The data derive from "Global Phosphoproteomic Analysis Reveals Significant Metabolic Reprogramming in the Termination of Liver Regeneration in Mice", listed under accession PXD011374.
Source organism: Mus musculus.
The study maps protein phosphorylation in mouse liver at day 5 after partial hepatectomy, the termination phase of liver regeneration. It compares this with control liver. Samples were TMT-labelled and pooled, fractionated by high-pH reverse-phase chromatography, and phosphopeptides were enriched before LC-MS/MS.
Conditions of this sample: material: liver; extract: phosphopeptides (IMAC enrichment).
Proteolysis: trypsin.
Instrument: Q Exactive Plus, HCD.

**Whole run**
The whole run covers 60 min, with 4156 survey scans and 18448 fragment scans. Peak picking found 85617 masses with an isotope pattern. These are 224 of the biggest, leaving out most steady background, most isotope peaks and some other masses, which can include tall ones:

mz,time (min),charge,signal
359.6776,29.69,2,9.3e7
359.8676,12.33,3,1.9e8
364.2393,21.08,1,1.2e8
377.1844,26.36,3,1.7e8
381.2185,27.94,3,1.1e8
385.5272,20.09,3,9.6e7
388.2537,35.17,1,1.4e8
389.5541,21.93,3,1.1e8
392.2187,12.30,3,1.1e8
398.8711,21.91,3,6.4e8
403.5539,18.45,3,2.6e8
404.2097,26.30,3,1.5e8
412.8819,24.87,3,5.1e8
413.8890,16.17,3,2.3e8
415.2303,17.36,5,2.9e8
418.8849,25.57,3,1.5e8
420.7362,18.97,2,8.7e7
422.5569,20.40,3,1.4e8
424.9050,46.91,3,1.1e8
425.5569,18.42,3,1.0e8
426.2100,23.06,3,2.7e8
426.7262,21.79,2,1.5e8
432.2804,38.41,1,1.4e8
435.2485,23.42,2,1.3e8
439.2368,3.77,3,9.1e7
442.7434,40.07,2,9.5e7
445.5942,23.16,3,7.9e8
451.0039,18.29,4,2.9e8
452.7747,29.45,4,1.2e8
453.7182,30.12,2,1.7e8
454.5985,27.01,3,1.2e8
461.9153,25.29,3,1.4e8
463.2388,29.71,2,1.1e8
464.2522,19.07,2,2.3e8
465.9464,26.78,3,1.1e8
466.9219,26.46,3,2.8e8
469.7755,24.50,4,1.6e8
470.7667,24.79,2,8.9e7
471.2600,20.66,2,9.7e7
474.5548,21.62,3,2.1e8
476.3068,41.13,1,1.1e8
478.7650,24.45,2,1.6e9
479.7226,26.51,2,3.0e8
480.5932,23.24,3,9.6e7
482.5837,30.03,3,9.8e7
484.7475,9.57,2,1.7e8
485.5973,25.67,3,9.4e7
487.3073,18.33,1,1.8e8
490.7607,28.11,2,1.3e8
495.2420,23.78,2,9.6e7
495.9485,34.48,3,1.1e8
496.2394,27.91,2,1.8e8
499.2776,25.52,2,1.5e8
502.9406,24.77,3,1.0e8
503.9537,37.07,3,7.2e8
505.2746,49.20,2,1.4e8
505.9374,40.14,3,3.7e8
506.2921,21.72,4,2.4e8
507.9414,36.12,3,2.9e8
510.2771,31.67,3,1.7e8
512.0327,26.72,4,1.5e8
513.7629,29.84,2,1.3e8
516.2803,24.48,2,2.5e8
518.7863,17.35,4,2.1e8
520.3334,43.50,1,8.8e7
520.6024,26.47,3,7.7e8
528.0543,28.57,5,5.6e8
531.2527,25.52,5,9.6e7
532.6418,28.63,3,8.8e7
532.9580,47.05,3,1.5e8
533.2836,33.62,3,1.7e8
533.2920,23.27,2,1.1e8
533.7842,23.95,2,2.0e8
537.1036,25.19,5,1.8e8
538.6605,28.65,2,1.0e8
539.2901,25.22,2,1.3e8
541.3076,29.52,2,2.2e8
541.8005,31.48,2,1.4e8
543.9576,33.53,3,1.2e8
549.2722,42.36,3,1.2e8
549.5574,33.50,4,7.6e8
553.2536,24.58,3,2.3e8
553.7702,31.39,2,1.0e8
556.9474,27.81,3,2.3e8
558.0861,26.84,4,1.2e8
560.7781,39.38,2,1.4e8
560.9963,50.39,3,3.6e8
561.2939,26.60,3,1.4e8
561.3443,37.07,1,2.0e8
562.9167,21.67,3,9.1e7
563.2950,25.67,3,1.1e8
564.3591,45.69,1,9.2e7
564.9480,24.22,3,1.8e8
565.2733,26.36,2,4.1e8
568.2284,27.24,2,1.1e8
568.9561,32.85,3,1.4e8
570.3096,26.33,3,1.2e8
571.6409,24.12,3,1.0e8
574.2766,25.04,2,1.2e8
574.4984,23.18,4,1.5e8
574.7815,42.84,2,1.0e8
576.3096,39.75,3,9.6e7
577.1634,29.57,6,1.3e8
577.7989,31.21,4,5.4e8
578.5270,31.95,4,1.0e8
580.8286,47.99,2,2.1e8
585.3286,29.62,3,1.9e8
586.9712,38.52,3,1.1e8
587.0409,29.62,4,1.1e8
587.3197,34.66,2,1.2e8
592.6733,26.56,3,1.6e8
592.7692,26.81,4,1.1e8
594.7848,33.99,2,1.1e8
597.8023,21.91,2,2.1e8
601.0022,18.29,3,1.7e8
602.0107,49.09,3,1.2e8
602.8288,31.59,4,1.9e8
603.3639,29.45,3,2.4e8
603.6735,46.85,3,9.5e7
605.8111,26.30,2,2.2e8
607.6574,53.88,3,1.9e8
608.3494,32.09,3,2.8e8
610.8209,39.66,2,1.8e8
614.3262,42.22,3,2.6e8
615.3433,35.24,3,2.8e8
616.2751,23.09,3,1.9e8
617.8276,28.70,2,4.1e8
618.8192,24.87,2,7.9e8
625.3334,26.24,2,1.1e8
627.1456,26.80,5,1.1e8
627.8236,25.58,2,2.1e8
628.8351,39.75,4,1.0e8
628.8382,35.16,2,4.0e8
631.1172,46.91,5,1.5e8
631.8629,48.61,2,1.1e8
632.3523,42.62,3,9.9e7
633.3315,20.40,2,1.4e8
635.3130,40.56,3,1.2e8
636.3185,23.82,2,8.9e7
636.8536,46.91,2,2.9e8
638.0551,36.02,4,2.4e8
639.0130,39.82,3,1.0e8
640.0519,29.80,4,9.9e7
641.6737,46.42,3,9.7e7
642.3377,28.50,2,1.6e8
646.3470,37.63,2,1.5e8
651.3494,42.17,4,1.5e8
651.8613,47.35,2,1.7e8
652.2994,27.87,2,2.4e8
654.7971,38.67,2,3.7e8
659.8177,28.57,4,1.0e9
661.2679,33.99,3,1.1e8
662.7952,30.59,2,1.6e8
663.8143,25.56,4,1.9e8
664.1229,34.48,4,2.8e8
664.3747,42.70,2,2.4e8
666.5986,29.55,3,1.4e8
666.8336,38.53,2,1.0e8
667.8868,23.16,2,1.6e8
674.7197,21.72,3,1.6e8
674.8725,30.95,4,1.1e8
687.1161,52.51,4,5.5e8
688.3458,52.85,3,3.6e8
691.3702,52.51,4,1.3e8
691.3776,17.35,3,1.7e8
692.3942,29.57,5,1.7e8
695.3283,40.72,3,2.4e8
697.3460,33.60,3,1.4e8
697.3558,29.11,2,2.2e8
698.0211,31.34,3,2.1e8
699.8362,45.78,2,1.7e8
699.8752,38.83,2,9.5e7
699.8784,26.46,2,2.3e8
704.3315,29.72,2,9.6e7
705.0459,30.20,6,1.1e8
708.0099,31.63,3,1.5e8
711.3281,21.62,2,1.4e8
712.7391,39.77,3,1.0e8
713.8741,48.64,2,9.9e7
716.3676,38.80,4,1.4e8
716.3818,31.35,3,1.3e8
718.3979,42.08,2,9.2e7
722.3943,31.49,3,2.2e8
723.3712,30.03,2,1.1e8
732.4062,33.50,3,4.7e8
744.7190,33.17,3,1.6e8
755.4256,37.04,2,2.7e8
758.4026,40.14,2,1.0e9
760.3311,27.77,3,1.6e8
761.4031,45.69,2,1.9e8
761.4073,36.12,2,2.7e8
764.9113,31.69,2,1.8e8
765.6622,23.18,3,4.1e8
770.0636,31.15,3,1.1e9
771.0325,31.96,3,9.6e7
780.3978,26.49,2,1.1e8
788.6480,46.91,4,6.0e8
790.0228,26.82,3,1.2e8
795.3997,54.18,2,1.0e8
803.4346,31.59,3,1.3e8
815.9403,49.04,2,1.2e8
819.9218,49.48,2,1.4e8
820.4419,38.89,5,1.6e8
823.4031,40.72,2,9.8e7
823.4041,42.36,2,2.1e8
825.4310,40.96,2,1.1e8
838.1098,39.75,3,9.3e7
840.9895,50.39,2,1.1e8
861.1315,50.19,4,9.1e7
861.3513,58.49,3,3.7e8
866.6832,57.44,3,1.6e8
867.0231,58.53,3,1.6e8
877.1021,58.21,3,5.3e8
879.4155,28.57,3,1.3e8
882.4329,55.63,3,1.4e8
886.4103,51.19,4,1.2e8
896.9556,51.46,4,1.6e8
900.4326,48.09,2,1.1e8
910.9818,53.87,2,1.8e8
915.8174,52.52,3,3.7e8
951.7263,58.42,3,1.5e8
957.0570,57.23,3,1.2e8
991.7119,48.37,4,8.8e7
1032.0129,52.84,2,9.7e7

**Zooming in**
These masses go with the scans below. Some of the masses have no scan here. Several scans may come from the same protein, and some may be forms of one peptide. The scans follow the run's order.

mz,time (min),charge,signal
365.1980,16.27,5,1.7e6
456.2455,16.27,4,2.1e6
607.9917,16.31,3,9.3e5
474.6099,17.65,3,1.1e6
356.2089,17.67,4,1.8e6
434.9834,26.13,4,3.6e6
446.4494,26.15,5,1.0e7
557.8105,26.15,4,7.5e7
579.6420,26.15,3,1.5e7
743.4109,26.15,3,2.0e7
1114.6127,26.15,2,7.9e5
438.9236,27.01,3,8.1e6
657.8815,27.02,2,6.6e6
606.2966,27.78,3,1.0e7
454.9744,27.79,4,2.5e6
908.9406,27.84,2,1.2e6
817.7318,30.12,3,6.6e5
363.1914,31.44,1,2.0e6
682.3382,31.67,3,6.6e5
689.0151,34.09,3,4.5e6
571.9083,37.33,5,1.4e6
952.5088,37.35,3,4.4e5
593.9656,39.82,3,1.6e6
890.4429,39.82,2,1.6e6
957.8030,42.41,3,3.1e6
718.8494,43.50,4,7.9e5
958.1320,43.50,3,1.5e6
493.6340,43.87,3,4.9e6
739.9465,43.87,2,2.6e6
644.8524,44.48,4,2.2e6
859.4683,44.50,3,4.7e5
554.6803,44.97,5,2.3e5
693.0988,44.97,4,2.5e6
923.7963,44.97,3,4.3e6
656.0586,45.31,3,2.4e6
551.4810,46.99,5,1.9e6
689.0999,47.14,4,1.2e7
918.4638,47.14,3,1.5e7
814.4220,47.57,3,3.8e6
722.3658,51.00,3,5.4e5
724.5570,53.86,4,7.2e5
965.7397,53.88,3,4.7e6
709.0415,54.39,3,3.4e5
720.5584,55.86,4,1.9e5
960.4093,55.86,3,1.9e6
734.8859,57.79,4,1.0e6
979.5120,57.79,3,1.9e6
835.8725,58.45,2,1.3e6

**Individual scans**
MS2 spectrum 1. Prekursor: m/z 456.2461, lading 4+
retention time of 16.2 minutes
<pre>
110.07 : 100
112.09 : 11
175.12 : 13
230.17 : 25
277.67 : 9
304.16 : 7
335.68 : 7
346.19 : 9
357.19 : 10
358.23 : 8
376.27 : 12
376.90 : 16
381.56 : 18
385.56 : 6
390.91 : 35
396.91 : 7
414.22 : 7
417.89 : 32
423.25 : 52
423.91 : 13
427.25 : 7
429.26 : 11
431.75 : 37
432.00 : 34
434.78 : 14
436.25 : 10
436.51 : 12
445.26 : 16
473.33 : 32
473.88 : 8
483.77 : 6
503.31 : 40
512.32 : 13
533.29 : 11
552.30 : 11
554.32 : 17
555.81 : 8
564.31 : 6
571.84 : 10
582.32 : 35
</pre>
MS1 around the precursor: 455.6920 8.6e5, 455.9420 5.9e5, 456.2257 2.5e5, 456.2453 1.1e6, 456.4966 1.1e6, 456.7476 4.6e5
Possible peptides:
* (tmt)-QSHHHGRLS(ph)PK(tmt) 0.99
Protein: Coiled-coil domain containing 50 (Ccdc50, A0A668KL36)
Ions assigned: Imm-H = 110.07; Imm-R-NH3 = 112.09; tag ion = 230.17; b7(3+) = 357.19; b1 = 358.23; y1 = 376.27; y8(3+) = 414.22; b2-H2O = 427.25; precursor-H3PO4(4+) = 431.75; precursor-H3PO4(4+) iso1 = 432.00; y6-H3PO4(2+) = 434.78; b2 = 445.26; y2 = 473.33; y6(2+) = 483.77; y7-H3PO4(2+) = 503.31; y7(2+) = 552.30; a3 = 554.32; b3-H2O = 564.31; y8-H3PO4(2+) = 571.84; b3 = 582.32

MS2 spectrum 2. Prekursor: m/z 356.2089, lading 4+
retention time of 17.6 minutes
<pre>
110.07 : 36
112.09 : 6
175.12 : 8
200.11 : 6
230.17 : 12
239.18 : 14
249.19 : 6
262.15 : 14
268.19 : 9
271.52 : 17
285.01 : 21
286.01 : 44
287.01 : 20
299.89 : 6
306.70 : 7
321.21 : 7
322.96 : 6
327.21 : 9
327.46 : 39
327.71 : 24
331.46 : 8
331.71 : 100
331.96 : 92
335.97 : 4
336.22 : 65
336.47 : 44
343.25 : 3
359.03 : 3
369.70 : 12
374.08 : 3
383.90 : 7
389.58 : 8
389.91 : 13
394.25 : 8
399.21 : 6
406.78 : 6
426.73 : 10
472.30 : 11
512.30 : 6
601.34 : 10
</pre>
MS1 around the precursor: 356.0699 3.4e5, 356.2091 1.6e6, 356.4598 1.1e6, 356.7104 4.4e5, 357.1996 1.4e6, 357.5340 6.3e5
Possible peptides:
* (tmt)-RK(tmt)S(ph)IHSR 0.95
Protein: F-actin-uncapping protein LRRC16A (Carmil1, Q6EDY6)
Ions assigned: Imm-H = 110.07; Imm-R-NH3 = 112.09; y1 = 175.12; y3(2+) = 200.11; tag ion = 230.17; y2 = 262.15; precursor-H3PO4(4+) = 331.71; precursor-H3PO4(4+) iso1 = 331.96; y3 = 399.21; b3-H3PO4(2+) = 406.78; y4 = 512.30

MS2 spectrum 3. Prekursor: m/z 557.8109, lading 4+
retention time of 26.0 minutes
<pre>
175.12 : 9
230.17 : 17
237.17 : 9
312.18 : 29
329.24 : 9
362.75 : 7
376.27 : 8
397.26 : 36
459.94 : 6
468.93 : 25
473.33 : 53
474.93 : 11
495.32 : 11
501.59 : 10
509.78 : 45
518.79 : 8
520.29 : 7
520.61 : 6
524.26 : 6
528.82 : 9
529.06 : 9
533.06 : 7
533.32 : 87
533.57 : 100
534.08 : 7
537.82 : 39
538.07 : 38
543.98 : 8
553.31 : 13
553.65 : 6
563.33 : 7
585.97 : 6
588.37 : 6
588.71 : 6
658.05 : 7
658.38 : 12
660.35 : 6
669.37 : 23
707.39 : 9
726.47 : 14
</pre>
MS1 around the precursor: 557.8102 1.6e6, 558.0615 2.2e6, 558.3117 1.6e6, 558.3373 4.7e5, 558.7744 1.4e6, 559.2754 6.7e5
Possible peptides:
* (tmt)-K(tmt)HS(ph)PDRQDGPVPK(tmt) 0.99
Protein: G-patch domain and KOW motifs-containing protein (Gpkow, Q56A08)
Ions assigned: tag ion = 230.17; y2(2+) = 237.17; b2(2+) = 362.75; y1 = 376.27; b3-H3PO4(2+) = 397.26; y2 = 473.33; b8(3+) = 501.59; precursor-H3PO4(4+) = 533.32; precursor-H3PO4(4+) iso1 = 533.57; precursor-H2O(4+) = 553.31; y8(2+) = 563.33; b11(3+) = 585.97; y10(2+) = 669.37; y5 = 726.47

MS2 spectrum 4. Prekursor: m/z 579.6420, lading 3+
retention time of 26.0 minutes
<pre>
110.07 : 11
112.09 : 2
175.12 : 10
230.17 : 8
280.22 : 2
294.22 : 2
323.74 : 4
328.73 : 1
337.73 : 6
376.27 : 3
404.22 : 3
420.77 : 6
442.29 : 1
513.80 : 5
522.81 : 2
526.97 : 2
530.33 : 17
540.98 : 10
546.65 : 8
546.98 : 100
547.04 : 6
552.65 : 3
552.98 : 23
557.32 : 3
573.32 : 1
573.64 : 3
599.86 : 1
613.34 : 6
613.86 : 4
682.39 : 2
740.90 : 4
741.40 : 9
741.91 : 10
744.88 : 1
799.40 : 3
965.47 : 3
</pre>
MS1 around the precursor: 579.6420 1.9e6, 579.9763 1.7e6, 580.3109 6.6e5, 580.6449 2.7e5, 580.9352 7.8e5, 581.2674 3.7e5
Possible peptides:
* (tmt)-K(tmt)S(ph)PSADSIHTR 0.60
* (tmt)-K(tmt)SPS(ph)ADSIHTR 0.35
Positional isomers that this scan does not fully resolve.
Protein: Phosphatidylinositide phosphatase SAC2 (Inpp5f, Q8CDA1)
Ions assigned (best match): Imm-H = 110.07; Imm-R-NH3 = 112.09; y1 = 175.12; tag ion = 230.17; b1(2+) = 294.22; b2-H3PO4(2+) = 328.73; b4-H3PO4(2+) = 420.77; b6-H3PO4(2+) = 513.80; precursor-H3PO4(3+) = 546.98; b7-H3PO4(2+) = 557.32; precursor-H2O(3+) = 573.64; y5 = 613.34; b8-H3PO4(2+) = 613.86; b9-H3PO4(2+) = 682.39; y7 = 799.40; y9-H2O = 965.47

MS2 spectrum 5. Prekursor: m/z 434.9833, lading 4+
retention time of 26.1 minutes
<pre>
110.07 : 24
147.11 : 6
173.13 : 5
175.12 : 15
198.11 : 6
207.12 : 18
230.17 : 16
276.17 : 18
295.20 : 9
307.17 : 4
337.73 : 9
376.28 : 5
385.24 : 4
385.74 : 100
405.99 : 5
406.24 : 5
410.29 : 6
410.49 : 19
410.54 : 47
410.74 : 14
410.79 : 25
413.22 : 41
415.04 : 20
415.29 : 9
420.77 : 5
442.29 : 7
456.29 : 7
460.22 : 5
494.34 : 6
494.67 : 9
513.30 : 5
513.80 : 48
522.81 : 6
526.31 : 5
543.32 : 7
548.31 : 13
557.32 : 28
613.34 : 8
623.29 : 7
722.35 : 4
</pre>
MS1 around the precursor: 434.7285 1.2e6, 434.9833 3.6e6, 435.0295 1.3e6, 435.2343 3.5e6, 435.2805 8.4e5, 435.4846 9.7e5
Possible peptides:
* (tmt)-K(tmt)SPS(ph)ADSIHTR 0.70
* (tmt)-K(tmt)S(ph)PSADSIHTR 0.30
Positional isomers that this scan does not fully resolve.
Protein: Phosphatidylinositide phosphatase SAC2 (Inpp5f, Q8CDA1)
Ions assigned (best match): Imm-H = 110.07; y1 = 175.12; y3-H2O(2+) = 198.11; y3(2+) = 207.12; tag ion = 230.17; y2 = 276.17; y5(2+) = 307.17; b2(2+) = 337.73; precursor-H3PO4(4+) = 410.49; precursor-H3PO4(4+) iso1 = 410.74; y3 = 413.22; b4-H3PO4(2+) = 420.77; b5-H3PO4(2+) = 456.29; b6-H3PO4(2+) = 513.80; y4 = 526.31; b7-H3PO4(2+) = 557.32; y5 = 613.34

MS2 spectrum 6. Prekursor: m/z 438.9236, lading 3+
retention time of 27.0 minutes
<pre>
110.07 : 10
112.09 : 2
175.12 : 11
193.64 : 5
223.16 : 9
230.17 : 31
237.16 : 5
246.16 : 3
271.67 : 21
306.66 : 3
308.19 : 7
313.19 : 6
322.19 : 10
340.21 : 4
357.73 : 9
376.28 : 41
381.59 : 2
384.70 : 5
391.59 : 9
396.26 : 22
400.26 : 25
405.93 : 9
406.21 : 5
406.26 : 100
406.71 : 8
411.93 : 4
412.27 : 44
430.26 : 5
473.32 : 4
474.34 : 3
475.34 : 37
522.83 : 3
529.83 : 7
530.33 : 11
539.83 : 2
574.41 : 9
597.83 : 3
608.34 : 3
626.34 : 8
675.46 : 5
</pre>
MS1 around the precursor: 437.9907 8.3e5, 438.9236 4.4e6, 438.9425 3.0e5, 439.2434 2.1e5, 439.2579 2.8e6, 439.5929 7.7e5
Possible peptides:
* (tmt)-RSS(ph)TVVK(tmt) 0.85
* (tmt)-RS(ph)STVVK(tmt) 0.15
Positional isomers that this scan does not fully resolve.
Protein: Serine/threonine-protein kinase D3 (Prkd3, Q8K1Y2)
Ions assigned (best match): Imm-R-NH3 = 112.09; b1(2+) = 193.64; tag ion = 230.17; b2(2+) = 237.16; b3-H3PO4(2+) = 271.67; b4-H3PO4(2+) = 322.19; y1 = 376.28; precursor-H3PO4(3+) = 406.26; y2 = 475.34; y3 = 574.41; y4 = 675.46

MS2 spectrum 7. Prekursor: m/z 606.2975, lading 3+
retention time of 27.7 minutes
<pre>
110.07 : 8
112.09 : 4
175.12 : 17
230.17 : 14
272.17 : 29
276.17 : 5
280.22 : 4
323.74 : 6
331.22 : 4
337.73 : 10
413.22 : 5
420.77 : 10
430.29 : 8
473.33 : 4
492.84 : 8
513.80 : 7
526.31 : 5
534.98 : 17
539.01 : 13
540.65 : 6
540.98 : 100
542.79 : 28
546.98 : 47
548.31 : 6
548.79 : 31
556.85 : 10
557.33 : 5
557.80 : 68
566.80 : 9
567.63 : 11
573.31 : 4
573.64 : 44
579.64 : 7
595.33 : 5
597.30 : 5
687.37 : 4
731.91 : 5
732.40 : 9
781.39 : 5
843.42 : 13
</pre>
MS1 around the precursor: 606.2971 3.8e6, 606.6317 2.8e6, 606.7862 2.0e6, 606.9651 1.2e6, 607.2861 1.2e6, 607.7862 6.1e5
Possible peptides:
* (tmt)-K(tmt)SPS(ph)ADS(ph)IHTR 0.85
* (tmt)-K(tmt)S(ph)PSADS(ph)IHTR 0.15
Positional isomers that this scan does not fully resolve.
Protein: Phosphatidylinositide phosphatase SAC2 (Inpp5f, Q8CDA1)
Ions assigned (best match): Imm-H = 110.07; Imm-R-NH3 = 112.09; y1 = 175.12; tag ion = 230.17; y2 = 276.17; b2(2+) = 337.73; y3 = 413.22; b4-H3PO4(2+) = 420.77; b6-H3PO4(2+) = 513.80; y4 = 526.31; precursor-H3PO4(3+) = 573.64; y5-H3PO4 = 595.33; b7-H3PO4(2+) = 597.30; y7-H3PO4 = 781.39

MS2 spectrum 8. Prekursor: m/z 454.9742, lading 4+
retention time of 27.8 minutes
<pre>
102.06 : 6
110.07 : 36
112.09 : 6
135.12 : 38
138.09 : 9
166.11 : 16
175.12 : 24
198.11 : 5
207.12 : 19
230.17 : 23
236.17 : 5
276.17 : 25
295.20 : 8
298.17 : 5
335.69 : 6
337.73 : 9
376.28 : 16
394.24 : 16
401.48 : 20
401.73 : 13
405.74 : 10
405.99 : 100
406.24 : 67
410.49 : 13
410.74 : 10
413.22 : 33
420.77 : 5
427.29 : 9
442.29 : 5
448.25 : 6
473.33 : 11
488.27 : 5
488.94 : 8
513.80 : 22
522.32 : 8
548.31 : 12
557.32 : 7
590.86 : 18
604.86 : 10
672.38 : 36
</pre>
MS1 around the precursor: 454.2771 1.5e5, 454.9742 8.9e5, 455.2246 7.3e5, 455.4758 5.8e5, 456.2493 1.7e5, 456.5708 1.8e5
Same neutral mass as scan 7, in a different charge state and at about the same time. The peaks in common include scan 7's b2(2+), y1, y2 and y3.
Possible peptides:
* (tmt)-K(tmt)SPS(ph)ADS(ph)IHTR 0.65
* (tmt)-K(tmt)S(ph)PSADS(ph)IHTR 0.30
Positional isomers that this scan does not fully resolve.
Protein: Phosphatidylinositide phosphatase SAC2 (Inpp5f, Q8CDA1)
Ions assigned (best match): Imm-H = 110.07; Imm-R-NH3 = 112.09; y1 = 175.12; y3-H2O(2+) = 198.11; y3(2+) = 207.12; tag ion = 230.17; y2 = 276.17; y5-H3PO4(2+) = 298.17; b2(2+) = 337.73; y3 = 413.22; b4-H3PO4(2+) = 420.77; b6-H3PO4(2+) = 513.80

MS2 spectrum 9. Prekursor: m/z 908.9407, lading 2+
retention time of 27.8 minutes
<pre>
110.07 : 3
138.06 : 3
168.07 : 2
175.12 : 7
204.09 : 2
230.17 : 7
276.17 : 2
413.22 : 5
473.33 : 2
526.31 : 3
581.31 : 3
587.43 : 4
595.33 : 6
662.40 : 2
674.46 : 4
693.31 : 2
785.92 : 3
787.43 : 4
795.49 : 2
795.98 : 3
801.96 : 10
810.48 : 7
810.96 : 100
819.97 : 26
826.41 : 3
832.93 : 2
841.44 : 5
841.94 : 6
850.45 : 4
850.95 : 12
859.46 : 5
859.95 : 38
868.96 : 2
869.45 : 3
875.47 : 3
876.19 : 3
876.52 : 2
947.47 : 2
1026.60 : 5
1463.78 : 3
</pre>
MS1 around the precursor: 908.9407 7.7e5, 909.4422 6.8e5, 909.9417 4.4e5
Same neutral mass as scan 7, in a different charge state and at about the same time. The peaks in common include scan 7's y1, y2, y3 and y4.
Possible peptides:
* (tmt)-K(tmt)SPS(ph)ADS(ph)IHTR 0.95
Protein: Phosphatidylinositide phosphatase SAC2 (Inpp5f, Q8CDA1)
Ions assigned: Imm-H = 110.07; y1 = 175.12; tag ion = 230.17; y2 = 276.17; y3 = 413.22; y4 = 526.31; b1 = 587.43; y5-H3PO4 = 595.33; b2 = 674.46; y5 = 693.31; precursor-H3PO4(2+) = 859.95; b6-H3PO4 = 1026.60

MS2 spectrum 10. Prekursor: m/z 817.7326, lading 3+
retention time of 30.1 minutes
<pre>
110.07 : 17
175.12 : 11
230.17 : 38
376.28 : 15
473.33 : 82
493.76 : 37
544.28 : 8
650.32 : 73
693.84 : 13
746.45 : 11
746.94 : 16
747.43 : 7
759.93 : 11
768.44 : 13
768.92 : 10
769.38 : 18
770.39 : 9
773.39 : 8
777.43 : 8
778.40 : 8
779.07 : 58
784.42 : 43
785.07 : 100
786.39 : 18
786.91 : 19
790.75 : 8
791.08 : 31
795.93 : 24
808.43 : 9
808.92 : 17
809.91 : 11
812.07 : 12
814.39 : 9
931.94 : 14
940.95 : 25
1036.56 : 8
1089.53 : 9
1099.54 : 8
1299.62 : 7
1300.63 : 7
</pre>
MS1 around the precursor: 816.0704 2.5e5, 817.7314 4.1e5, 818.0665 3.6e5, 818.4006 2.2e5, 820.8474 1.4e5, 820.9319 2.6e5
Possible peptides:
* (tmt)-TASRPEDTPDSPSGPSS(ph)PK(tmt) 0.80
* (tmt)-TASRPEDTPDSPSGPS(ph)SPK(tmt) 0.10
Positional isomers that this scan does not fully resolve.
Protein: F-actin-uncapping protein LRRC16A (Carmil1, Q6EDY6)
Ions assigned (best match): tag ion = 230.17; y1 = 376.28; y2 = 473.33; b7(2+) = 493.76; b8(2+) = 544.28; b10(2+) = 650.32; b11(2+) = 693.84; precursor-H3PO4(3+) = 785.07; b14(2+) = 814.39; b17-H3PO4(2+) = 940.95

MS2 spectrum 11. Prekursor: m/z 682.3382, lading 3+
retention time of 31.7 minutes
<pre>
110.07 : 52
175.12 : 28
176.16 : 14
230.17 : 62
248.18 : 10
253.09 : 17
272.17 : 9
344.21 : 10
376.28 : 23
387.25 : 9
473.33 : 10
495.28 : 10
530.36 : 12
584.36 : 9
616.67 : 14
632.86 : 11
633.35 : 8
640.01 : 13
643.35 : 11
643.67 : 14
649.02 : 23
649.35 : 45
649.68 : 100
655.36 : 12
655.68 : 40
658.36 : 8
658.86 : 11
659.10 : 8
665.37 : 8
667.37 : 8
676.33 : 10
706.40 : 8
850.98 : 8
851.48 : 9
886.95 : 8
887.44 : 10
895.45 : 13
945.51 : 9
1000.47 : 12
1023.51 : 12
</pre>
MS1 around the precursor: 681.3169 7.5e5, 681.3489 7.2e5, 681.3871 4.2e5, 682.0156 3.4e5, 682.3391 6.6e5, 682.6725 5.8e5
Possible peptides:
* (tmt)-SLGS(ph)GESESESRPGK(tmt) 0.15
* (tmt)-S(ph)LGSGESESESRPGK(tmt) 0.10
* (tmt)-SLGSGES(ph)ESESRPGK(tmt) 0.05
* (tmt)-NRAGS(ph)LASVERYC(cam)PR 0.05
* other 0.65
Protein: Regulator of G-protein signaling 14 (Rgs14, P97492), if the peptide is right
Ions assigned (best match): tag ion = 230.17; y1 = 376.28; y5(2+) = 387.25; y7(2+) = 495.28; y3 = 530.36; precursor-H3PO4(3+) = 649.68; precursor-H2O(3+) = 676.33

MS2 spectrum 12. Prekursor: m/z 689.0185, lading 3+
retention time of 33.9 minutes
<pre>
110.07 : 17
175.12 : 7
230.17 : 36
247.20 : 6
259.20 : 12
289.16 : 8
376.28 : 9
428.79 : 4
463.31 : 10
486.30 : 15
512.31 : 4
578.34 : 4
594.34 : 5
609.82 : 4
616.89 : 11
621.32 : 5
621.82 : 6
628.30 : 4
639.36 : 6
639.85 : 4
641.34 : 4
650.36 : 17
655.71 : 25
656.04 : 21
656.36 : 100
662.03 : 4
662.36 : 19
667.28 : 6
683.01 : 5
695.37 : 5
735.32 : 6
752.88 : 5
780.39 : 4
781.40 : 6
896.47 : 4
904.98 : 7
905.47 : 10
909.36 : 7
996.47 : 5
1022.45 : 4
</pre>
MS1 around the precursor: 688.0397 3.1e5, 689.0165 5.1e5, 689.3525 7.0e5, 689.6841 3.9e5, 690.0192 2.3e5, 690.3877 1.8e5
Possible peptides:
* (tmt)-K(tmt)SLS(ph)DSESDDSK(tmt) 0.75
* (tmt)-K(tmt)S(ph)LSDSESDDSK(tmt) 0.20
Positional isomers that this scan does not fully resolve.
Protein: Chromobox protein homolog 3 (Cbx3, P23198)
Ions assigned (best match): tag ion = 230.17; y1 = 376.28; b4-H3PO4(2+) = 428.79; y2 = 463.31; b5-H3PO4(2+) = 486.30; y3 = 578.34; b7-H3PO4(2+) = 594.34; precursor-H3PO4(3+) = 656.36; precursor-H2O(3+) = 683.01; b9-H3PO4(2+) = 695.37; b10-H3PO4(2+) = 752.88; y5 = 780.39; y7 = 996.47

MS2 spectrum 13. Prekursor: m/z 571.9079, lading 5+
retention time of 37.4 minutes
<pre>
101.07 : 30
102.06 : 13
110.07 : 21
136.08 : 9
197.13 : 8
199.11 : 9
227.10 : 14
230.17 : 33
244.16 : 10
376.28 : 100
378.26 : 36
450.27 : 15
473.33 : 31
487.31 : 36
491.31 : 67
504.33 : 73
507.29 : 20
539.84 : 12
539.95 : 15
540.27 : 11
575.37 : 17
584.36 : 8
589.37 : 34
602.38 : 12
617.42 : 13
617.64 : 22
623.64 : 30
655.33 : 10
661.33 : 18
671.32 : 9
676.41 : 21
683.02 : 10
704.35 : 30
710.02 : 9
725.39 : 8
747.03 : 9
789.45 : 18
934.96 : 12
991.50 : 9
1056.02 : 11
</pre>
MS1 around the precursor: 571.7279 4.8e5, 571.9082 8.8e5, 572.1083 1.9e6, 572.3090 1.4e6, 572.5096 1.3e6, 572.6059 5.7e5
Possible peptides:
* (tmt)-QTM(ox)QVDEHARPQTTLEQLQK(tmt) 0.90
Protein: 3-ketoacyl-CoA thiolase, mitochondrial (Acaa2, Q8BWT1)
Ions assigned: Imm-Q = 101.07; Imm-E = 102.06; Imm-H = 110.07; tag ion = 230.17; y2-NH3(2+) = 244.16; y1 = 376.28; y2-NH3 = 487.31; y2 = 504.33; y3 = 617.42; b14(3+) = 623.64; b15(3+) = 661.33; b16(3+) = 704.35; b17(3+) = 747.03; b14(2+) = 934.96; b15(2+) = 991.50; b16(2+) = 1056.02

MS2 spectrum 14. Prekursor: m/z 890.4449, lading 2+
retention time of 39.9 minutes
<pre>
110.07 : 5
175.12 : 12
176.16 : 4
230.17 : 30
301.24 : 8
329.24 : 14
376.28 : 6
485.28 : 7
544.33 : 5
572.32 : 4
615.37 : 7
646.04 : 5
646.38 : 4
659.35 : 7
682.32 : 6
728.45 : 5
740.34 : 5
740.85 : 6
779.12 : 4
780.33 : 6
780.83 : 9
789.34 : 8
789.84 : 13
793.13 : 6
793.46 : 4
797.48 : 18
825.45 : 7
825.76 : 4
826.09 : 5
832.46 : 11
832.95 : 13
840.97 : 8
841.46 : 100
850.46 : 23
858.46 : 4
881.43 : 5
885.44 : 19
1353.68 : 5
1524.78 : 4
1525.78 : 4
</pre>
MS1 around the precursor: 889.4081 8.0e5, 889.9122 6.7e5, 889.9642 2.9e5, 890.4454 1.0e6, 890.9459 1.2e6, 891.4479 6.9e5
Possible peptides:
* (tmt)-VTNAIS(ph)PESSPGVGR 0.99
Protein: Pericentriolar material 1 protein (Pcm1, Q9R0L6)
Ions assigned: y1 = 175.12; tag ion = 230.17; a1 = 301.24; b1 = 329.24; y5 = 485.28; b3 = 544.33; y6 = 572.32; b4 = 615.37; y7 = 659.35; b5 = 728.45; b6-H3PO4 = 797.48; precursor-H3PO4(2+) = 841.46; precursor-H2O(2+) = 881.43; y9 = 885.44; y14-H3PO4 = 1353.68

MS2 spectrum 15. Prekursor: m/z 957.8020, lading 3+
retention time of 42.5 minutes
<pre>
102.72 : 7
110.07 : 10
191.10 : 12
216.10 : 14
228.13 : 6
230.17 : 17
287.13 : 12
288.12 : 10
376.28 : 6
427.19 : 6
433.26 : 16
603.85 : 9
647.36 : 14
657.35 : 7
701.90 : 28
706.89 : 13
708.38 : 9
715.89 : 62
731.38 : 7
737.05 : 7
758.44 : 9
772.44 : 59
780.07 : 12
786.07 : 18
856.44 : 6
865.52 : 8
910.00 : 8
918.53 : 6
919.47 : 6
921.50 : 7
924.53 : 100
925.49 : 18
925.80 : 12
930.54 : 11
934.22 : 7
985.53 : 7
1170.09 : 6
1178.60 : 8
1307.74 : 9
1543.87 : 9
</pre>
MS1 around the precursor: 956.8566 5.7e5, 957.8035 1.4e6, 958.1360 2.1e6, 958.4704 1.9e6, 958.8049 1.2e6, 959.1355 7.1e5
Possible peptides:
* (tmt)-YK(tmt)DNLNSHLPSNQS(ph)TSELNTA 0.40
* (tmt)-YK(tmt)DNLNSHLPSNQSTS(ph)ELNTA 0.30
* (tmt)-YK(tmt)DNLNSHLPSNQST(ph)SELNTA 0.20
Positional isomers that this scan does not fully resolve.
Protein: Cyclin-dependent kinase 6 (Cdk6, Q64261)
Ions assigned (best match): Imm-H = 110.07; y2 = 191.10; NT internal = 216.10; NL internal = 228.13; tag ion = 230.17; y3-H2O = 287.13; y3-NH3 = 288.12; PSNQ internal = 427.19; b3(2+) = 433.26; b6(2+) = 603.85; b7(2+) = 647.36; b8-H2O(2+) = 706.89; b8(2+) = 715.89; b9(2+) = 772.44; b3 = 865.52; b12(2+) = 921.50; b13(2+) = 985.53; b17-H3PO4(2+) = 1178.60; b9 = 1543.87

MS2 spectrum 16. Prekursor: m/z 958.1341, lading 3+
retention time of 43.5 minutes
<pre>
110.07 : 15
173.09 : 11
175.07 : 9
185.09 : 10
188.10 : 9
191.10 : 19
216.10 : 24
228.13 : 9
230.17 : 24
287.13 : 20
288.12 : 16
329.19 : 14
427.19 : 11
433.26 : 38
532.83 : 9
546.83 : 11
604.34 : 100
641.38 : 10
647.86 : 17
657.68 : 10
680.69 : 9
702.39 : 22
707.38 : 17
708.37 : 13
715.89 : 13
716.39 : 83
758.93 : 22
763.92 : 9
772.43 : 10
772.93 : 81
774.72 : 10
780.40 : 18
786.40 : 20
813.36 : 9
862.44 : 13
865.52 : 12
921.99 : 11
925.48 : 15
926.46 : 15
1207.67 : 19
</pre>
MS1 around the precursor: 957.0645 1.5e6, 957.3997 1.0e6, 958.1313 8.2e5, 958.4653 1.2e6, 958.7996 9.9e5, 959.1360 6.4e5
Possible peptides:
* (tmt)-YK(tmt)DNLN(deam)SHLPS(ph)NQSTSELNTA 0.90
Protein: Cyclin-dependent kinase 6 (Cdk6, Q64261)
Ions assigned: Imm-H = 110.07; y2-H2O = 173.09; QS-CO internal = 188.10; y2 = 191.10; QS internal = 216.10; NL internal = 228.13; tag ion = 230.17; y3-H2O = 287.13; y3-NH3 = 288.12; b3(2+) = 433.26; b5(2+) = 546.83; b6(2+) = 604.34; b7(2+) = 647.86; b8-H2O(2+) = 707.38; b8(2+) = 716.39; b9-H2O(2+) = 763.92; b9(2+) = 772.93; b3 = 865.52; precursor-H3PO4(3+) = 925.48; b6 = 1207.67

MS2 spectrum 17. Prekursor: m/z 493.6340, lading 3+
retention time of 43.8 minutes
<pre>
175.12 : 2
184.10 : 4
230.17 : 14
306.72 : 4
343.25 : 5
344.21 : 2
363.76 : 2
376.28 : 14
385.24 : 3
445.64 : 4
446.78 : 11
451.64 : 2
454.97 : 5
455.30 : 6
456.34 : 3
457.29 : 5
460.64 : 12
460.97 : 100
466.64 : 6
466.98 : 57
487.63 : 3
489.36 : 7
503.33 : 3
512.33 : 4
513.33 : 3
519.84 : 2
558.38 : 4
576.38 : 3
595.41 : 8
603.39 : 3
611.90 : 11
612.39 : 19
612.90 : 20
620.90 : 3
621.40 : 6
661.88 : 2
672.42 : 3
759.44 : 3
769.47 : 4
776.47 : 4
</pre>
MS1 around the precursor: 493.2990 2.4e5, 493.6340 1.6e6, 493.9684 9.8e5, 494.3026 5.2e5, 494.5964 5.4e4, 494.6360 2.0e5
Possible peptides:
* (tmt)-LLRPNS(ph)LK(tmt) 0.99
Protein: MAP kinase-activating death domain protein (Madd, Q80U28)
Ions assigned: tag ion = 230.17; b3(2+) = 306.72; b1 = 343.25; y1 = 376.28; y5-H3PO4(2+) = 385.24; b6-H3PO4(2+) = 446.78; b2 = 456.34; precursor-H3PO4(3+) = 460.97; precursor-H2O(3+) = 487.63; y2 = 489.36; b7-H3PO4(2+) = 503.33; y7-H3PO4(2+) = 519.84; y3-H3PO4 = 558.38; b3-NH3 = 595.41; y4-H3PO4 = 672.42; y5-H3PO4 = 769.47

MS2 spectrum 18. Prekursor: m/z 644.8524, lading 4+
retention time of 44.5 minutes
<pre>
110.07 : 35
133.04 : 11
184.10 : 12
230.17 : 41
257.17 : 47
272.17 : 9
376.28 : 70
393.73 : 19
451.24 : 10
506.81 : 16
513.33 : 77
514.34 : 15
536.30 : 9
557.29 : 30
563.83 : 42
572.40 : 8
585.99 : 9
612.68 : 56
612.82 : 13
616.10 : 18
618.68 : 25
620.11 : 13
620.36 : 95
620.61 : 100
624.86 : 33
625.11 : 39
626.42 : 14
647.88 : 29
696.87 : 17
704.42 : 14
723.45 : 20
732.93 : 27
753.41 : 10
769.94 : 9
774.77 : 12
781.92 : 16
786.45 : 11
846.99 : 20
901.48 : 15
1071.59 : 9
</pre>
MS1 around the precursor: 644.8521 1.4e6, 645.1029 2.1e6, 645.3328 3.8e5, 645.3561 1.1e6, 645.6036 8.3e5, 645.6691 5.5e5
Possible peptides:
* (tmt)-QVK(tmt)ES(ph)NPALGIDC(cam)LHK(tmt) 0.99
Protein: T-complex protein 1 subunit epsilon (Cct5, P80316)
Ions assigned: Imm-H = 110.07; Imm-C(cam) = 133.04; tag ion = 230.17; y2(2+) = 257.17; y1 = 376.28; y4(2+) = 393.73; y5(2+) = 451.24; b5-H3PO4(2+) = 506.81; y2 = 513.33; y7(2+) = 536.30; b6-H3PO4(2+) = 563.83; b6(2+) = 612.82; precursor-H3PO4(4+) = 620.36; precursor-H3PO4(4+) iso1 = 620.61; y3 = 626.42; b8-H3PO4(2+) = 647.88; b8(2+) = 696.87; b9-H3PO4(2+) = 704.42; b10-H3PO4(2+) = 732.93; b9(2+) = 753.41; b10(2+) = 781.92; y4 = 786.45; b12-H3PO4(2+) = 846.99; y5 = 901.48

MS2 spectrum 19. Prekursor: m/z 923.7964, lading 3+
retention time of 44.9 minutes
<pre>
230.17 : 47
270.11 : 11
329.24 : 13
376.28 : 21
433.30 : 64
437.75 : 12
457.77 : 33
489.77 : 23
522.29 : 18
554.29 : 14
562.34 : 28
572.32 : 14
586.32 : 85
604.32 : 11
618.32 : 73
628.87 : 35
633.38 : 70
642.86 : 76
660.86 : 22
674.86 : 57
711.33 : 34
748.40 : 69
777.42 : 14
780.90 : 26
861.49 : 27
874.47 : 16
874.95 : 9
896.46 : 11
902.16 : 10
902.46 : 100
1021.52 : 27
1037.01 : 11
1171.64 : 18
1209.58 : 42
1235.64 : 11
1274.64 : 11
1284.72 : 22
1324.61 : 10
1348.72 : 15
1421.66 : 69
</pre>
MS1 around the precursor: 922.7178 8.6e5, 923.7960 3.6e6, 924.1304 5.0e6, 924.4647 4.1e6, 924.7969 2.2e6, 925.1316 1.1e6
Possible peptides:
* (tmt)-M(ox)EK(tmt)DEQIPDGMC(cam)IDAEGK(tmt) 0.99
Protein: Regucalcin (Rgn, Q64374)
Ions assigned: tag ion = 230.17; PDG internal = 270.11; y1 = 376.28; y2 = 433.30; b4(2+) = 489.77; b5(2+) = 554.29; y3 = 562.34; b6(2+) = 618.32; y4 = 633.38; b7(2+) = 674.86; y11(2+) = 711.33; y5 = 748.40; b9(2+) = 780.90; y6 = 861.49; precursor-CH4SO(3+) = 902.46; y7 = 1021.52; b6-CH4SO = 1171.64; y9 = 1209.58; b6 = 1235.64; b7-CH4SO = 1284.72; y10 = 1324.61; b7 = 1348.72; y11 = 1421.66

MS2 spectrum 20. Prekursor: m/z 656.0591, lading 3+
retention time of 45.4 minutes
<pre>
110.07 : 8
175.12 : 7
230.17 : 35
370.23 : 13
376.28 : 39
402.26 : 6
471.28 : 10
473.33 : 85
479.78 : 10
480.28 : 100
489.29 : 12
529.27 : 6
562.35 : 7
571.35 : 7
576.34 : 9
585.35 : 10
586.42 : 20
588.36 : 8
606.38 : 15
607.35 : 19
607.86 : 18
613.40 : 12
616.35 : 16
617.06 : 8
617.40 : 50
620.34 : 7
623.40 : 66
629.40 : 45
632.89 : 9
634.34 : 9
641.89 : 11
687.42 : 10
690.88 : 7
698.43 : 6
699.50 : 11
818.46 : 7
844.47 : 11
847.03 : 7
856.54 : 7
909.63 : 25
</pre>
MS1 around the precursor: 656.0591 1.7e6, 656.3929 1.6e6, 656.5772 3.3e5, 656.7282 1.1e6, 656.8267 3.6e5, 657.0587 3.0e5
Possible peptides:
* (tmt)-ESK(tmt)SS(ph)PIILPK(tmt) 0.80
* (tmt)-ESK(tmt)S(ph)SPIILPK(tmt) 0.15
Positional isomers that this scan does not fully resolve.
Protein: Cyclin-dependent kinase 12 (Cdk12, Q14AX6)
Ions assigned (best match): tag ion = 230.17; y1 = 376.28; b3(2+) = 402.26; y2 = 473.33; b5-H3PO4(2+) = 480.28; b5(2+) = 529.27; b7-H3PO4(2+) = 585.35; y3 = 586.42; precursor-H3PO4(3+) = 623.40; b7(2+) = 634.34; b8-H3PO4(2+) = 641.89; b8(2+) = 690.88; b9-H3PO4(2+) = 698.43; y4 = 699.50; y6 = 909.63

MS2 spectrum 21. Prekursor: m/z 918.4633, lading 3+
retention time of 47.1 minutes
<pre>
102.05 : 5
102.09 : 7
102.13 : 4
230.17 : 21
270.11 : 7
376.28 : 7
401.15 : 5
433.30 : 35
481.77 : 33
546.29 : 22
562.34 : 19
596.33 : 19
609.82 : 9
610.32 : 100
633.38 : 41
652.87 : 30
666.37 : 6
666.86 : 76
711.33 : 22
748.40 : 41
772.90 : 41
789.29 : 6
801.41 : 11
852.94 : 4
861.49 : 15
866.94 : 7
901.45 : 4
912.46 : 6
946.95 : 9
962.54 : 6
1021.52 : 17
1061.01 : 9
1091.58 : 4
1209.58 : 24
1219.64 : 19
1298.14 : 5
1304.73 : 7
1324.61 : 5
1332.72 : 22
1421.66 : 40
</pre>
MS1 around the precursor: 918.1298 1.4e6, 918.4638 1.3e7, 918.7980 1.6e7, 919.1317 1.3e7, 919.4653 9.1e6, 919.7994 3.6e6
Relative to scan 19, this peptide measures about 16.00 Da lighter. The peaks in common include scan 19's y4, y5, y6, y7, y9, y10, y11 and y11(2+). Shifted by that mass, divided by the ion's charge: scan 19's b4(2+) to 481.77, b5(2+) to 546.29, b6 to 1219.64, b6(2+) to 610.32, b7 to 1332.72.
Possible peptides:
* (tmt)-MEK(tmt)DEQIPDGMC(cam)IDAEGK(tmt) 0.99
Protein: Regucalcin (Rgn, Q64374)
Ions assigned: tag ion = 230.17; PDG internal = 270.11; y1 = 376.28; PDGM internal = 401.15; y2 = 433.30; b4(2+) = 481.77; b5(2+) = 546.29; y3 = 562.34; b6(2+) = 610.32; y4 = 633.38; b7(2+) = 666.86; y11(2+) = 711.33; y5 = 748.40; b9(2+) = 772.90; b10(2+) = 801.41; y6 = 861.49; b11(2+) = 866.94; precursor-H2O(3+) = 912.46; b12(2+) = 946.95; b4 = 962.54; y7 = 1021.52; b14(2+) = 1061.01; b5 = 1091.58; y9 = 1209.58; b6 = 1219.64; a7 = 1304.73; y10 = 1324.61; b7 = 1332.72; y11 = 1421.66

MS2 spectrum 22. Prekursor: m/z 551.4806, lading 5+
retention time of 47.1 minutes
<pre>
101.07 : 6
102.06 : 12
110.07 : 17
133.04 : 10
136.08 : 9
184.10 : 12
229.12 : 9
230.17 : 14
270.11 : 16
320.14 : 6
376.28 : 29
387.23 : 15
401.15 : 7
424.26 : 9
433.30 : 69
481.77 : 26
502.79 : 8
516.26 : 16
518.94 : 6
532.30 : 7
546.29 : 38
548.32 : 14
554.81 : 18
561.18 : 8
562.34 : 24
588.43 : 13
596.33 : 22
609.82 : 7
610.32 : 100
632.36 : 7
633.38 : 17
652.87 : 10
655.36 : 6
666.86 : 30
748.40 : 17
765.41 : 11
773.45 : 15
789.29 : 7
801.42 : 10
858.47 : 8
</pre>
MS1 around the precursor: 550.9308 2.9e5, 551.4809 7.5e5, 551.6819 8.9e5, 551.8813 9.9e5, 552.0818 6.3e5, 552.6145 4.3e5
Same neutral mass as scan 21, at another charge and at about the same time. Recurring here: scan 21's b6(2+), b7(2+), b10(2+), y1, y2, y3, y4 and y5.
Possible peptides:
* (tmt)-MEK(tmt)DEQIPDGMC(cam)IDAEGK(tmt) 0.99
Protein: Regucalcin (Rgn, Q64374)
Ions assigned: Imm-Q = 101.07; Imm-E = 102.06; Imm-C(cam) = 133.04; ID internal = 229.12; tag ion = 230.17; PDG internal = 270.11; y1 = 376.28; PDGM internal = 401.15; b3(2+) = 424.26; y2 = 433.30; b4(2+) = 481.77; b5(2+) = 546.29; PDGMC(cam) internal = 561.18; y3 = 562.34; b6(2+) = 610.32; y4 = 633.38; b7(2+) = 666.86; y5 = 748.40; b10(2+) = 801.42

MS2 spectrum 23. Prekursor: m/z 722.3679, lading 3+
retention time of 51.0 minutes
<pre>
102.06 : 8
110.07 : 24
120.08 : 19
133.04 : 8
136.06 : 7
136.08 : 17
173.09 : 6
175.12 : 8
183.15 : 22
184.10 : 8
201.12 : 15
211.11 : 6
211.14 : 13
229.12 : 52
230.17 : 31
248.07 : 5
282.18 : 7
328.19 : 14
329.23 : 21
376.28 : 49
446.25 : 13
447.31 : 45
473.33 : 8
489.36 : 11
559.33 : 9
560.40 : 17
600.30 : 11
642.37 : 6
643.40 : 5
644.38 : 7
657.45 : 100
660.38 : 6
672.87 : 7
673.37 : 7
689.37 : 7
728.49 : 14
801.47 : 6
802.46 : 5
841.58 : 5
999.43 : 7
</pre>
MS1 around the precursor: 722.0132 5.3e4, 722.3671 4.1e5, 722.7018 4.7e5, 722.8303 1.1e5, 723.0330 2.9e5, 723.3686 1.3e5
Possible peptides: none found

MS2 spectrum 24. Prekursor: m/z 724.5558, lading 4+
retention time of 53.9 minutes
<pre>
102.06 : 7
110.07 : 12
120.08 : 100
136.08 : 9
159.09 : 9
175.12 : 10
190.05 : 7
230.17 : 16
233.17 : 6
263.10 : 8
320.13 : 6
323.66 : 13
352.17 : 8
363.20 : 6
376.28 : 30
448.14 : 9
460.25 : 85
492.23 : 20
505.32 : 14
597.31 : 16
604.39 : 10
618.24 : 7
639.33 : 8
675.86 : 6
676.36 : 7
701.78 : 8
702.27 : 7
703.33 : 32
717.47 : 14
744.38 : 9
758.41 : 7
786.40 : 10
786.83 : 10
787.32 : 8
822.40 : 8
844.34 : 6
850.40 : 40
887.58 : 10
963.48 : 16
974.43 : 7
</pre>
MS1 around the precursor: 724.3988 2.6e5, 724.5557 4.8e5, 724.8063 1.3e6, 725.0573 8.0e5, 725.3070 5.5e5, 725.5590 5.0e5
Possible peptides:
* (tmt)-DM(ox)PGGFLFDGLS(ph)DDEDDFHPSTR 0.99
Protein: Ubiquitin-like protein 7 (Ubl7, Q91W67)
Ions assigned: Imm-E = 102.06; Imm-H = 110.07; Imm-F = 120.08; y1 = 175.12; tag ion = 230.17; FD internal = 263.10; FDG internal = 320.13; y3 = 363.20; y4 = 460.25; b2 = 492.23; y5 = 597.31; b5-CH4SO = 639.33; y12-H3PO4(2+) = 701.78; b5 = 703.33; y6 = 744.38; b6-CH4SO = 786.40; y14-H3PO4(2+) = 786.83; a6 = 822.40; y15-H3PO4(2+) = 844.34; b6 = 850.40; b7 = 963.48; y8 = 974.43

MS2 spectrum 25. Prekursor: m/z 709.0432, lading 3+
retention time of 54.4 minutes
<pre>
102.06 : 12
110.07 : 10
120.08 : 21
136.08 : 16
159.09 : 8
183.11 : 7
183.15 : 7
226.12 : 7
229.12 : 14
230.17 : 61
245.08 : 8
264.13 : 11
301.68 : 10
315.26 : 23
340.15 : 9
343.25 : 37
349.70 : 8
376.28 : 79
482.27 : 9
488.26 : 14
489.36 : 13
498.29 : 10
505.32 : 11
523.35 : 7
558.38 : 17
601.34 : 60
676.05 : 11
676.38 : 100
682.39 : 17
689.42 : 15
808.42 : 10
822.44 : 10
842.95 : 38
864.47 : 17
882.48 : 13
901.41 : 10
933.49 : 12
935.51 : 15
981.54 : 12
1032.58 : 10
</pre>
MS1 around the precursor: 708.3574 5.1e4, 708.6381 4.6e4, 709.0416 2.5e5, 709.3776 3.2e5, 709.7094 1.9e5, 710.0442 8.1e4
Possible peptides:
* (tmt)-IPS(ph)WSGRPIWMEK(tmt) 0.50
* (tmt)-IPSWS(ph)GRPIWMEK(tmt) 0.50
Positional isomers that this scan does not fully resolve.
Protein: Serine/threonine-protein kinase D3 (Prkd3, Q8K1Y2)
Ions assigned (best match): Imm-E = 102.06; Imm-W = 159.09; tag ion = 230.17; a1 = 315.26; b1 = 343.25; y1 = 376.28; b7-H3PO4(2+) = 498.29; y2 = 505.32; precursor-H3PO4(3+) = 676.38; y4 = 822.44; y12-H3PO4(2+) = 842.95; y6 = 1032.58

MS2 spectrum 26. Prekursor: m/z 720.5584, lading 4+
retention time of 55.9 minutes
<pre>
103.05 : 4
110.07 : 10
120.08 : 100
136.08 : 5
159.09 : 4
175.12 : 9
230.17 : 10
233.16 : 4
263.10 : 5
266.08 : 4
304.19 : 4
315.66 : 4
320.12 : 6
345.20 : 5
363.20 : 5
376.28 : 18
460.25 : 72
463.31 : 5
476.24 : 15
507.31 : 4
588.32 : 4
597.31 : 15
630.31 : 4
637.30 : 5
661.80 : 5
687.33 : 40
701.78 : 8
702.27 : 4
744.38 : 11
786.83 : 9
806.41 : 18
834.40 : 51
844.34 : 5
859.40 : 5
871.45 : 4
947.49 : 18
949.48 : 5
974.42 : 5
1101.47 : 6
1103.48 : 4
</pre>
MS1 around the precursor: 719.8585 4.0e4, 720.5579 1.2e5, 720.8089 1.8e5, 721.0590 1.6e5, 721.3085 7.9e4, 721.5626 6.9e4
Relative to scan 24, the neutral mass is about 15.99 Da lighter. Recurring here: scan 24's y1, y3, y4, y5, y6 and y8. Moved by the same mass: scan 24's b2 to 476.24, b5 to 687.33, b6 to 834.40, b7 to 947.49.
Possible peptides:
* (tmt)-DMPGGFLFDGLS(ph)DDEDDFHPSTR 0.99
Protein: Ubiquitin-like protein 7 (Ubl7, Q91W67)
Ions assigned: Imm-H = 110.07; Imm-F = 120.08; y1 = 175.12; tag ion = 230.17; FD internal = 263.10; FDG internal = 320.12; b1 = 345.20; y3 = 363.20; y4 = 460.25; b2 = 476.24; y5 = 597.31; b4 = 630.31; b5 = 687.33; y12-H3PO4(2+) = 701.78; y6 = 744.38; y14-H3PO4(2+) = 786.83; a6 = 806.41; b6 = 834.40; y15-H3PO4(2+) = 844.34; y7 = 859.40; b7 = 947.49; y8 = 974.42; y9 = 1103.48

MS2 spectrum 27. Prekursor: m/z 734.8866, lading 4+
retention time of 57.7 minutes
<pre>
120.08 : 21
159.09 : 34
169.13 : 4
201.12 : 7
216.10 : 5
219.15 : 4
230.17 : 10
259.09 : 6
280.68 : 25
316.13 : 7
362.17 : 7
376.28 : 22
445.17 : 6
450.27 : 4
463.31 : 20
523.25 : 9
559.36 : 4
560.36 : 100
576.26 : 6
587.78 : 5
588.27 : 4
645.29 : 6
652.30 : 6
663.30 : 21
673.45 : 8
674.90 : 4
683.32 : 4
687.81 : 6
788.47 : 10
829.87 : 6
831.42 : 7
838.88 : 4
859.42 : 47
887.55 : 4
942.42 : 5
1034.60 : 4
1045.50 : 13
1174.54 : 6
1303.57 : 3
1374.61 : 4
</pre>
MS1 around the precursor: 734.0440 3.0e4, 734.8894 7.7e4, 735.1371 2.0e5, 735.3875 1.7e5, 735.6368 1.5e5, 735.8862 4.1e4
Possible peptides:
* (tmt)-C(cam)GESPVWEEASQSLLFVDIPSK(tmt) 0.99
Protein: Regucalcin (Rgn, Q64374)
Ions assigned: Imm-F = 120.08; Imm-W = 159.09; SL internal = 201.12; SQ internal = 216.10; tag ion = 230.17; EE internal = 259.09; y3(2+) = 280.68; WE internal = 316.13; FVD internal = 362.17; y1 = 376.28; WEE internal = 445.17; y2 = 463.31; y3 = 560.36; b3 = 576.26; b4-H2O = 645.29; b4 = 663.30; y4 = 673.45; y5 = 788.47; a6 = 831.42; b6 = 859.42; y6 = 887.55; y7 = 1034.60; b7 = 1045.50; b8 = 1174.54; b9 = 1303.57; b10 = 1374.61

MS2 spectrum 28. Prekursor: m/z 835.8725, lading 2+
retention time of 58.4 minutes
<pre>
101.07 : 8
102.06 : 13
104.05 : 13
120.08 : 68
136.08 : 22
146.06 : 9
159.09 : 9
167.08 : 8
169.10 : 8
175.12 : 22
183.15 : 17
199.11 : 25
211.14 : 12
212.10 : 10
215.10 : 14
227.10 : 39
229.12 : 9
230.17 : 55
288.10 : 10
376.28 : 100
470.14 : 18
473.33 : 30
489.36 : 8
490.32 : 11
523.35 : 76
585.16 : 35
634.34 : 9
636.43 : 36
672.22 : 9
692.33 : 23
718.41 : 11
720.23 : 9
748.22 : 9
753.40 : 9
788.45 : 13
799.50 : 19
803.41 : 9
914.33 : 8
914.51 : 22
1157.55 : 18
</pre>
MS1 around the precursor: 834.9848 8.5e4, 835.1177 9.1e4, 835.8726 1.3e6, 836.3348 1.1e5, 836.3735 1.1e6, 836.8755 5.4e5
Possible peptides:
* (ac)-MNPEY(ph)DYLFK(tmt) 0.99
Protein: Ras-related protein Rab-1A (Rab1a, P62821) (or a close relative)
Ions assigned: Imm-E = 102.06; Imm-M = 104.05; Imm-F = 120.08; Imm-Y = 136.08; a1 = 146.06; PE-CO internal = 199.11; NP internal = 212.10; PE internal = 227.10; tag ion = 230.17; b2 = 288.10; y1 = 376.28; y2 = 523.35; PEY(ph)D internal = 585.16; y3 = 636.43; y8(2+) = 692.33; PEY(ph)DY internal = 748.22; y4 = 799.50; y5 = 914.51; y6 = 1157.55

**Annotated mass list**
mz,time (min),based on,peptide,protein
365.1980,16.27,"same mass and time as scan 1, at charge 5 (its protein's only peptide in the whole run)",(tmt)-QSHHHGRLS(ph)PK(tmt),Ccdc50 (rests on one peptide)
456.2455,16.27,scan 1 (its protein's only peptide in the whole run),(tmt)-QSHHHGRLS(ph)PK(tmt),Ccdc50 (rests on one peptide)
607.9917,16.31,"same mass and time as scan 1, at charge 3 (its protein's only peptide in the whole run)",(tmt)-QSHHHGRLS(ph)PK(tmt),Ccdc50 (rests on one peptide)
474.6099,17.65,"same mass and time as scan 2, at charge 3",(tmt)-RK(tmt)S(ph)IHSR,Carmil1
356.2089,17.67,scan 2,(tmt)-RK(tmt)S(ph)IHSR,Carmil1
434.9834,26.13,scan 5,(tmt)-K(tmt)SPS(ph)ADSIHTR (site uncertain),Inpp5f
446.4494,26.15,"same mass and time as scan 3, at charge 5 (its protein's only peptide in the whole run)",(tmt)-K(tmt)HS(ph)PDRQDGPVPK(tmt),Gpkow (rests on one peptide)
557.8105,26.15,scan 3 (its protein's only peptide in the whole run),(tmt)-K(tmt)HS(ph)PDRQDGPVPK(tmt),Gpkow (rests on one peptide)
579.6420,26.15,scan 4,(tmt)-K(tmt)S(ph)PSADSIHTR (site uncertain),Inpp5f
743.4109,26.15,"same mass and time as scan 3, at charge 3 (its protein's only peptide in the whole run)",(tmt)-K(tmt)HS(ph)PDRQDGPVPK(tmt),Gpkow (rests on one peptide)
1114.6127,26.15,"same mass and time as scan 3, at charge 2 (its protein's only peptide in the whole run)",(tmt)-K(tmt)HS(ph)PDRQDGPVPK(tmt),Gpkow (rests on one peptide)
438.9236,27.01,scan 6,(tmt)-RSS(ph)TVVK(tmt) (site uncertain),Prkd3
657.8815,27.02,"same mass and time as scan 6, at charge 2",(tmt)-RSS(ph)TVVK(tmt) (site uncertain),Prkd3
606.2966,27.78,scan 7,(tmt)-K(tmt)SPS(ph)ADS(ph)IHTR (site uncertain),Inpp5f
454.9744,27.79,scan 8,(tmt)-K(tmt)SPS(ph)ADS(ph)IHTR (site uncertain),Inpp5f
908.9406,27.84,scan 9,(tmt)-K(tmt)SPS(ph)ADS(ph)IHTR,Inpp5f
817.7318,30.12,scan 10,(tmt)-TASRPEDTPDSPSGPSS(ph)PK(tmt) (site uncertain),Carmil1
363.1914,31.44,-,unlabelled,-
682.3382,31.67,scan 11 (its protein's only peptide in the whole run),(tmt)-SLGS(ph)GESESESRPGK(tmt) (only a guess),"Rgs14, if the peptide is right (rests on one peptide)"
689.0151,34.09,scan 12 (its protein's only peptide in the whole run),(tmt)-K(tmt)SLS(ph)DSESDDSK(tmt) (site uncertain),Cbx3 (rests on one peptide)
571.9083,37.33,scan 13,(tmt)-QTM(ox)QVDEHARPQTTLEQLQK(tmt),Acaa2
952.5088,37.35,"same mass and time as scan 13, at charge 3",(tmt)-QTM(ox)QVDEHARPQTTLEQLQK(tmt),Acaa2
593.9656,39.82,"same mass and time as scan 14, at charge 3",(tmt)-VTNAIS(ph)PESSPGVGR,Pcm1
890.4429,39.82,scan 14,(tmt)-VTNAIS(ph)PESSPGVGR,Pcm1
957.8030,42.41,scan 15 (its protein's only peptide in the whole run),(tmt)-YK(tmt)DNLNSHLPSNQS(ph)TSELNTA (site uncertain),Cdk6 (rests on one peptide)
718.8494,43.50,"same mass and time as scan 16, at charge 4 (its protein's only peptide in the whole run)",(tmt)-YK(tmt)DNLN(deam)SHLPS(ph)NQSTSELNTA,Cdk6 (rests on one peptide)
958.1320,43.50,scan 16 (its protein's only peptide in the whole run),(tmt)-YK(tmt)DNLN(deam)SHLPS(ph)NQSTSELNTA,Cdk6 (rests on one peptide)
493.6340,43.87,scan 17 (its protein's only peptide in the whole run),(tmt)-LLRPNS(ph)LK(tmt),Madd (rests on one peptide)
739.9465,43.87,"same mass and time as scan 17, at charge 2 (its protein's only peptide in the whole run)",(tmt)-LLRPNS(ph)LK(tmt),Madd (rests on one peptide)
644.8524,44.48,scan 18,(tmt)-QVK(tmt)ES(ph)NPALGIDC(cam)LHK(tmt),Cct5
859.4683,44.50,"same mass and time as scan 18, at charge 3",(tmt)-QVK(tmt)ES(ph)NPALGIDC(cam)LHK(tmt),Cct5
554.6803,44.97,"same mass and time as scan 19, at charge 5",(tmt)-M(ox)EK(tmt)DEQIPDGMC(cam)IDAEGK(tmt),Rgn
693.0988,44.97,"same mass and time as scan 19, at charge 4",(tmt)-M(ox)EK(tmt)DEQIPDGMC(cam)IDAEGK(tmt),Rgn
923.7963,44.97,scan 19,(tmt)-M(ox)EK(tmt)DEQIPDGMC(cam)IDAEGK(tmt),Rgn
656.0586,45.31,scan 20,(tmt)-ESK(tmt)SS(ph)PIILPK(tmt) (site uncertain),Cdk12
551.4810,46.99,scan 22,(tmt)-MEK(tmt)DEQIPDGMC(cam)IDAEGK(tmt),Rgn
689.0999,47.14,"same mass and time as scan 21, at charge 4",(tmt)-MEK(tmt)DEQIPDGMC(cam)IDAEGK(tmt),Rgn
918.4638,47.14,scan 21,(tmt)-MEK(tmt)DEQIPDGMC(cam)IDAEGK(tmt),Rgn
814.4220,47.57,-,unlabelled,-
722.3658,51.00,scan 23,unlabelled,-
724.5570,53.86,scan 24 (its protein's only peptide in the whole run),(tmt)-DM(ox)PGGFLFDGLS(ph)DDEDDFHPSTR,Ubl7 (rests on one peptide)
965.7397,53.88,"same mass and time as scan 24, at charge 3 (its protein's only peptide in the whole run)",(tmt)-DM(ox)PGGFLFDGLS(ph)DDEDDFHPSTR,Ubl7 (rests on one peptide)
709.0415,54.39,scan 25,(tmt)-IPS(ph)WSGRPIWMEK(tmt) (site uncertain),Prkd3
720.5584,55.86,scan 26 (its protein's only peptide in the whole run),(tmt)-DMPGGFLFDGLS(ph)DDEDDFHPSTR,Ubl7 (rests on one peptide)
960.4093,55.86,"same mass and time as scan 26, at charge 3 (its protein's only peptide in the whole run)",(tmt)-DMPGGFLFDGLS(ph)DDEDDFHPSTR,Ubl7 (rests on one peptide)
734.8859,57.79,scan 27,(tmt)-C(cam)GESPVWEEASQSLLFVDIPSK(tmt),Rgn
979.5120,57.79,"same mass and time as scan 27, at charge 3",(tmt)-C(cam)GESPVWEEASQSLLFVDIPSK(tmt),Rgn
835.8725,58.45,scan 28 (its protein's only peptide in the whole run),(ac)-MNPEY(ph)DYLFK(tmt),Rab1a (or a close relative) (rests on one peptide)

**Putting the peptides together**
- Scans 2 and 10: 2 peptides of F-actin-uncapping protein LRRC16A (Carmil1, Q6EDY6). These scans cover residues 925-931 and 1279-1297 of its 1374 residues.
- Scans 6 and 25: 2 peptides of Serine/threonine-protein kinase D3 (Prkd3, Q8K1Y2). These scans cover residues 250-262 and 413-419 of its 889 residues.
- Scans 19, 21, 22 and 27: 2 peptides of Regucalcin (Rgn, Q64374). These scans cover residues 16-37 and 196-213 of its 299 residues.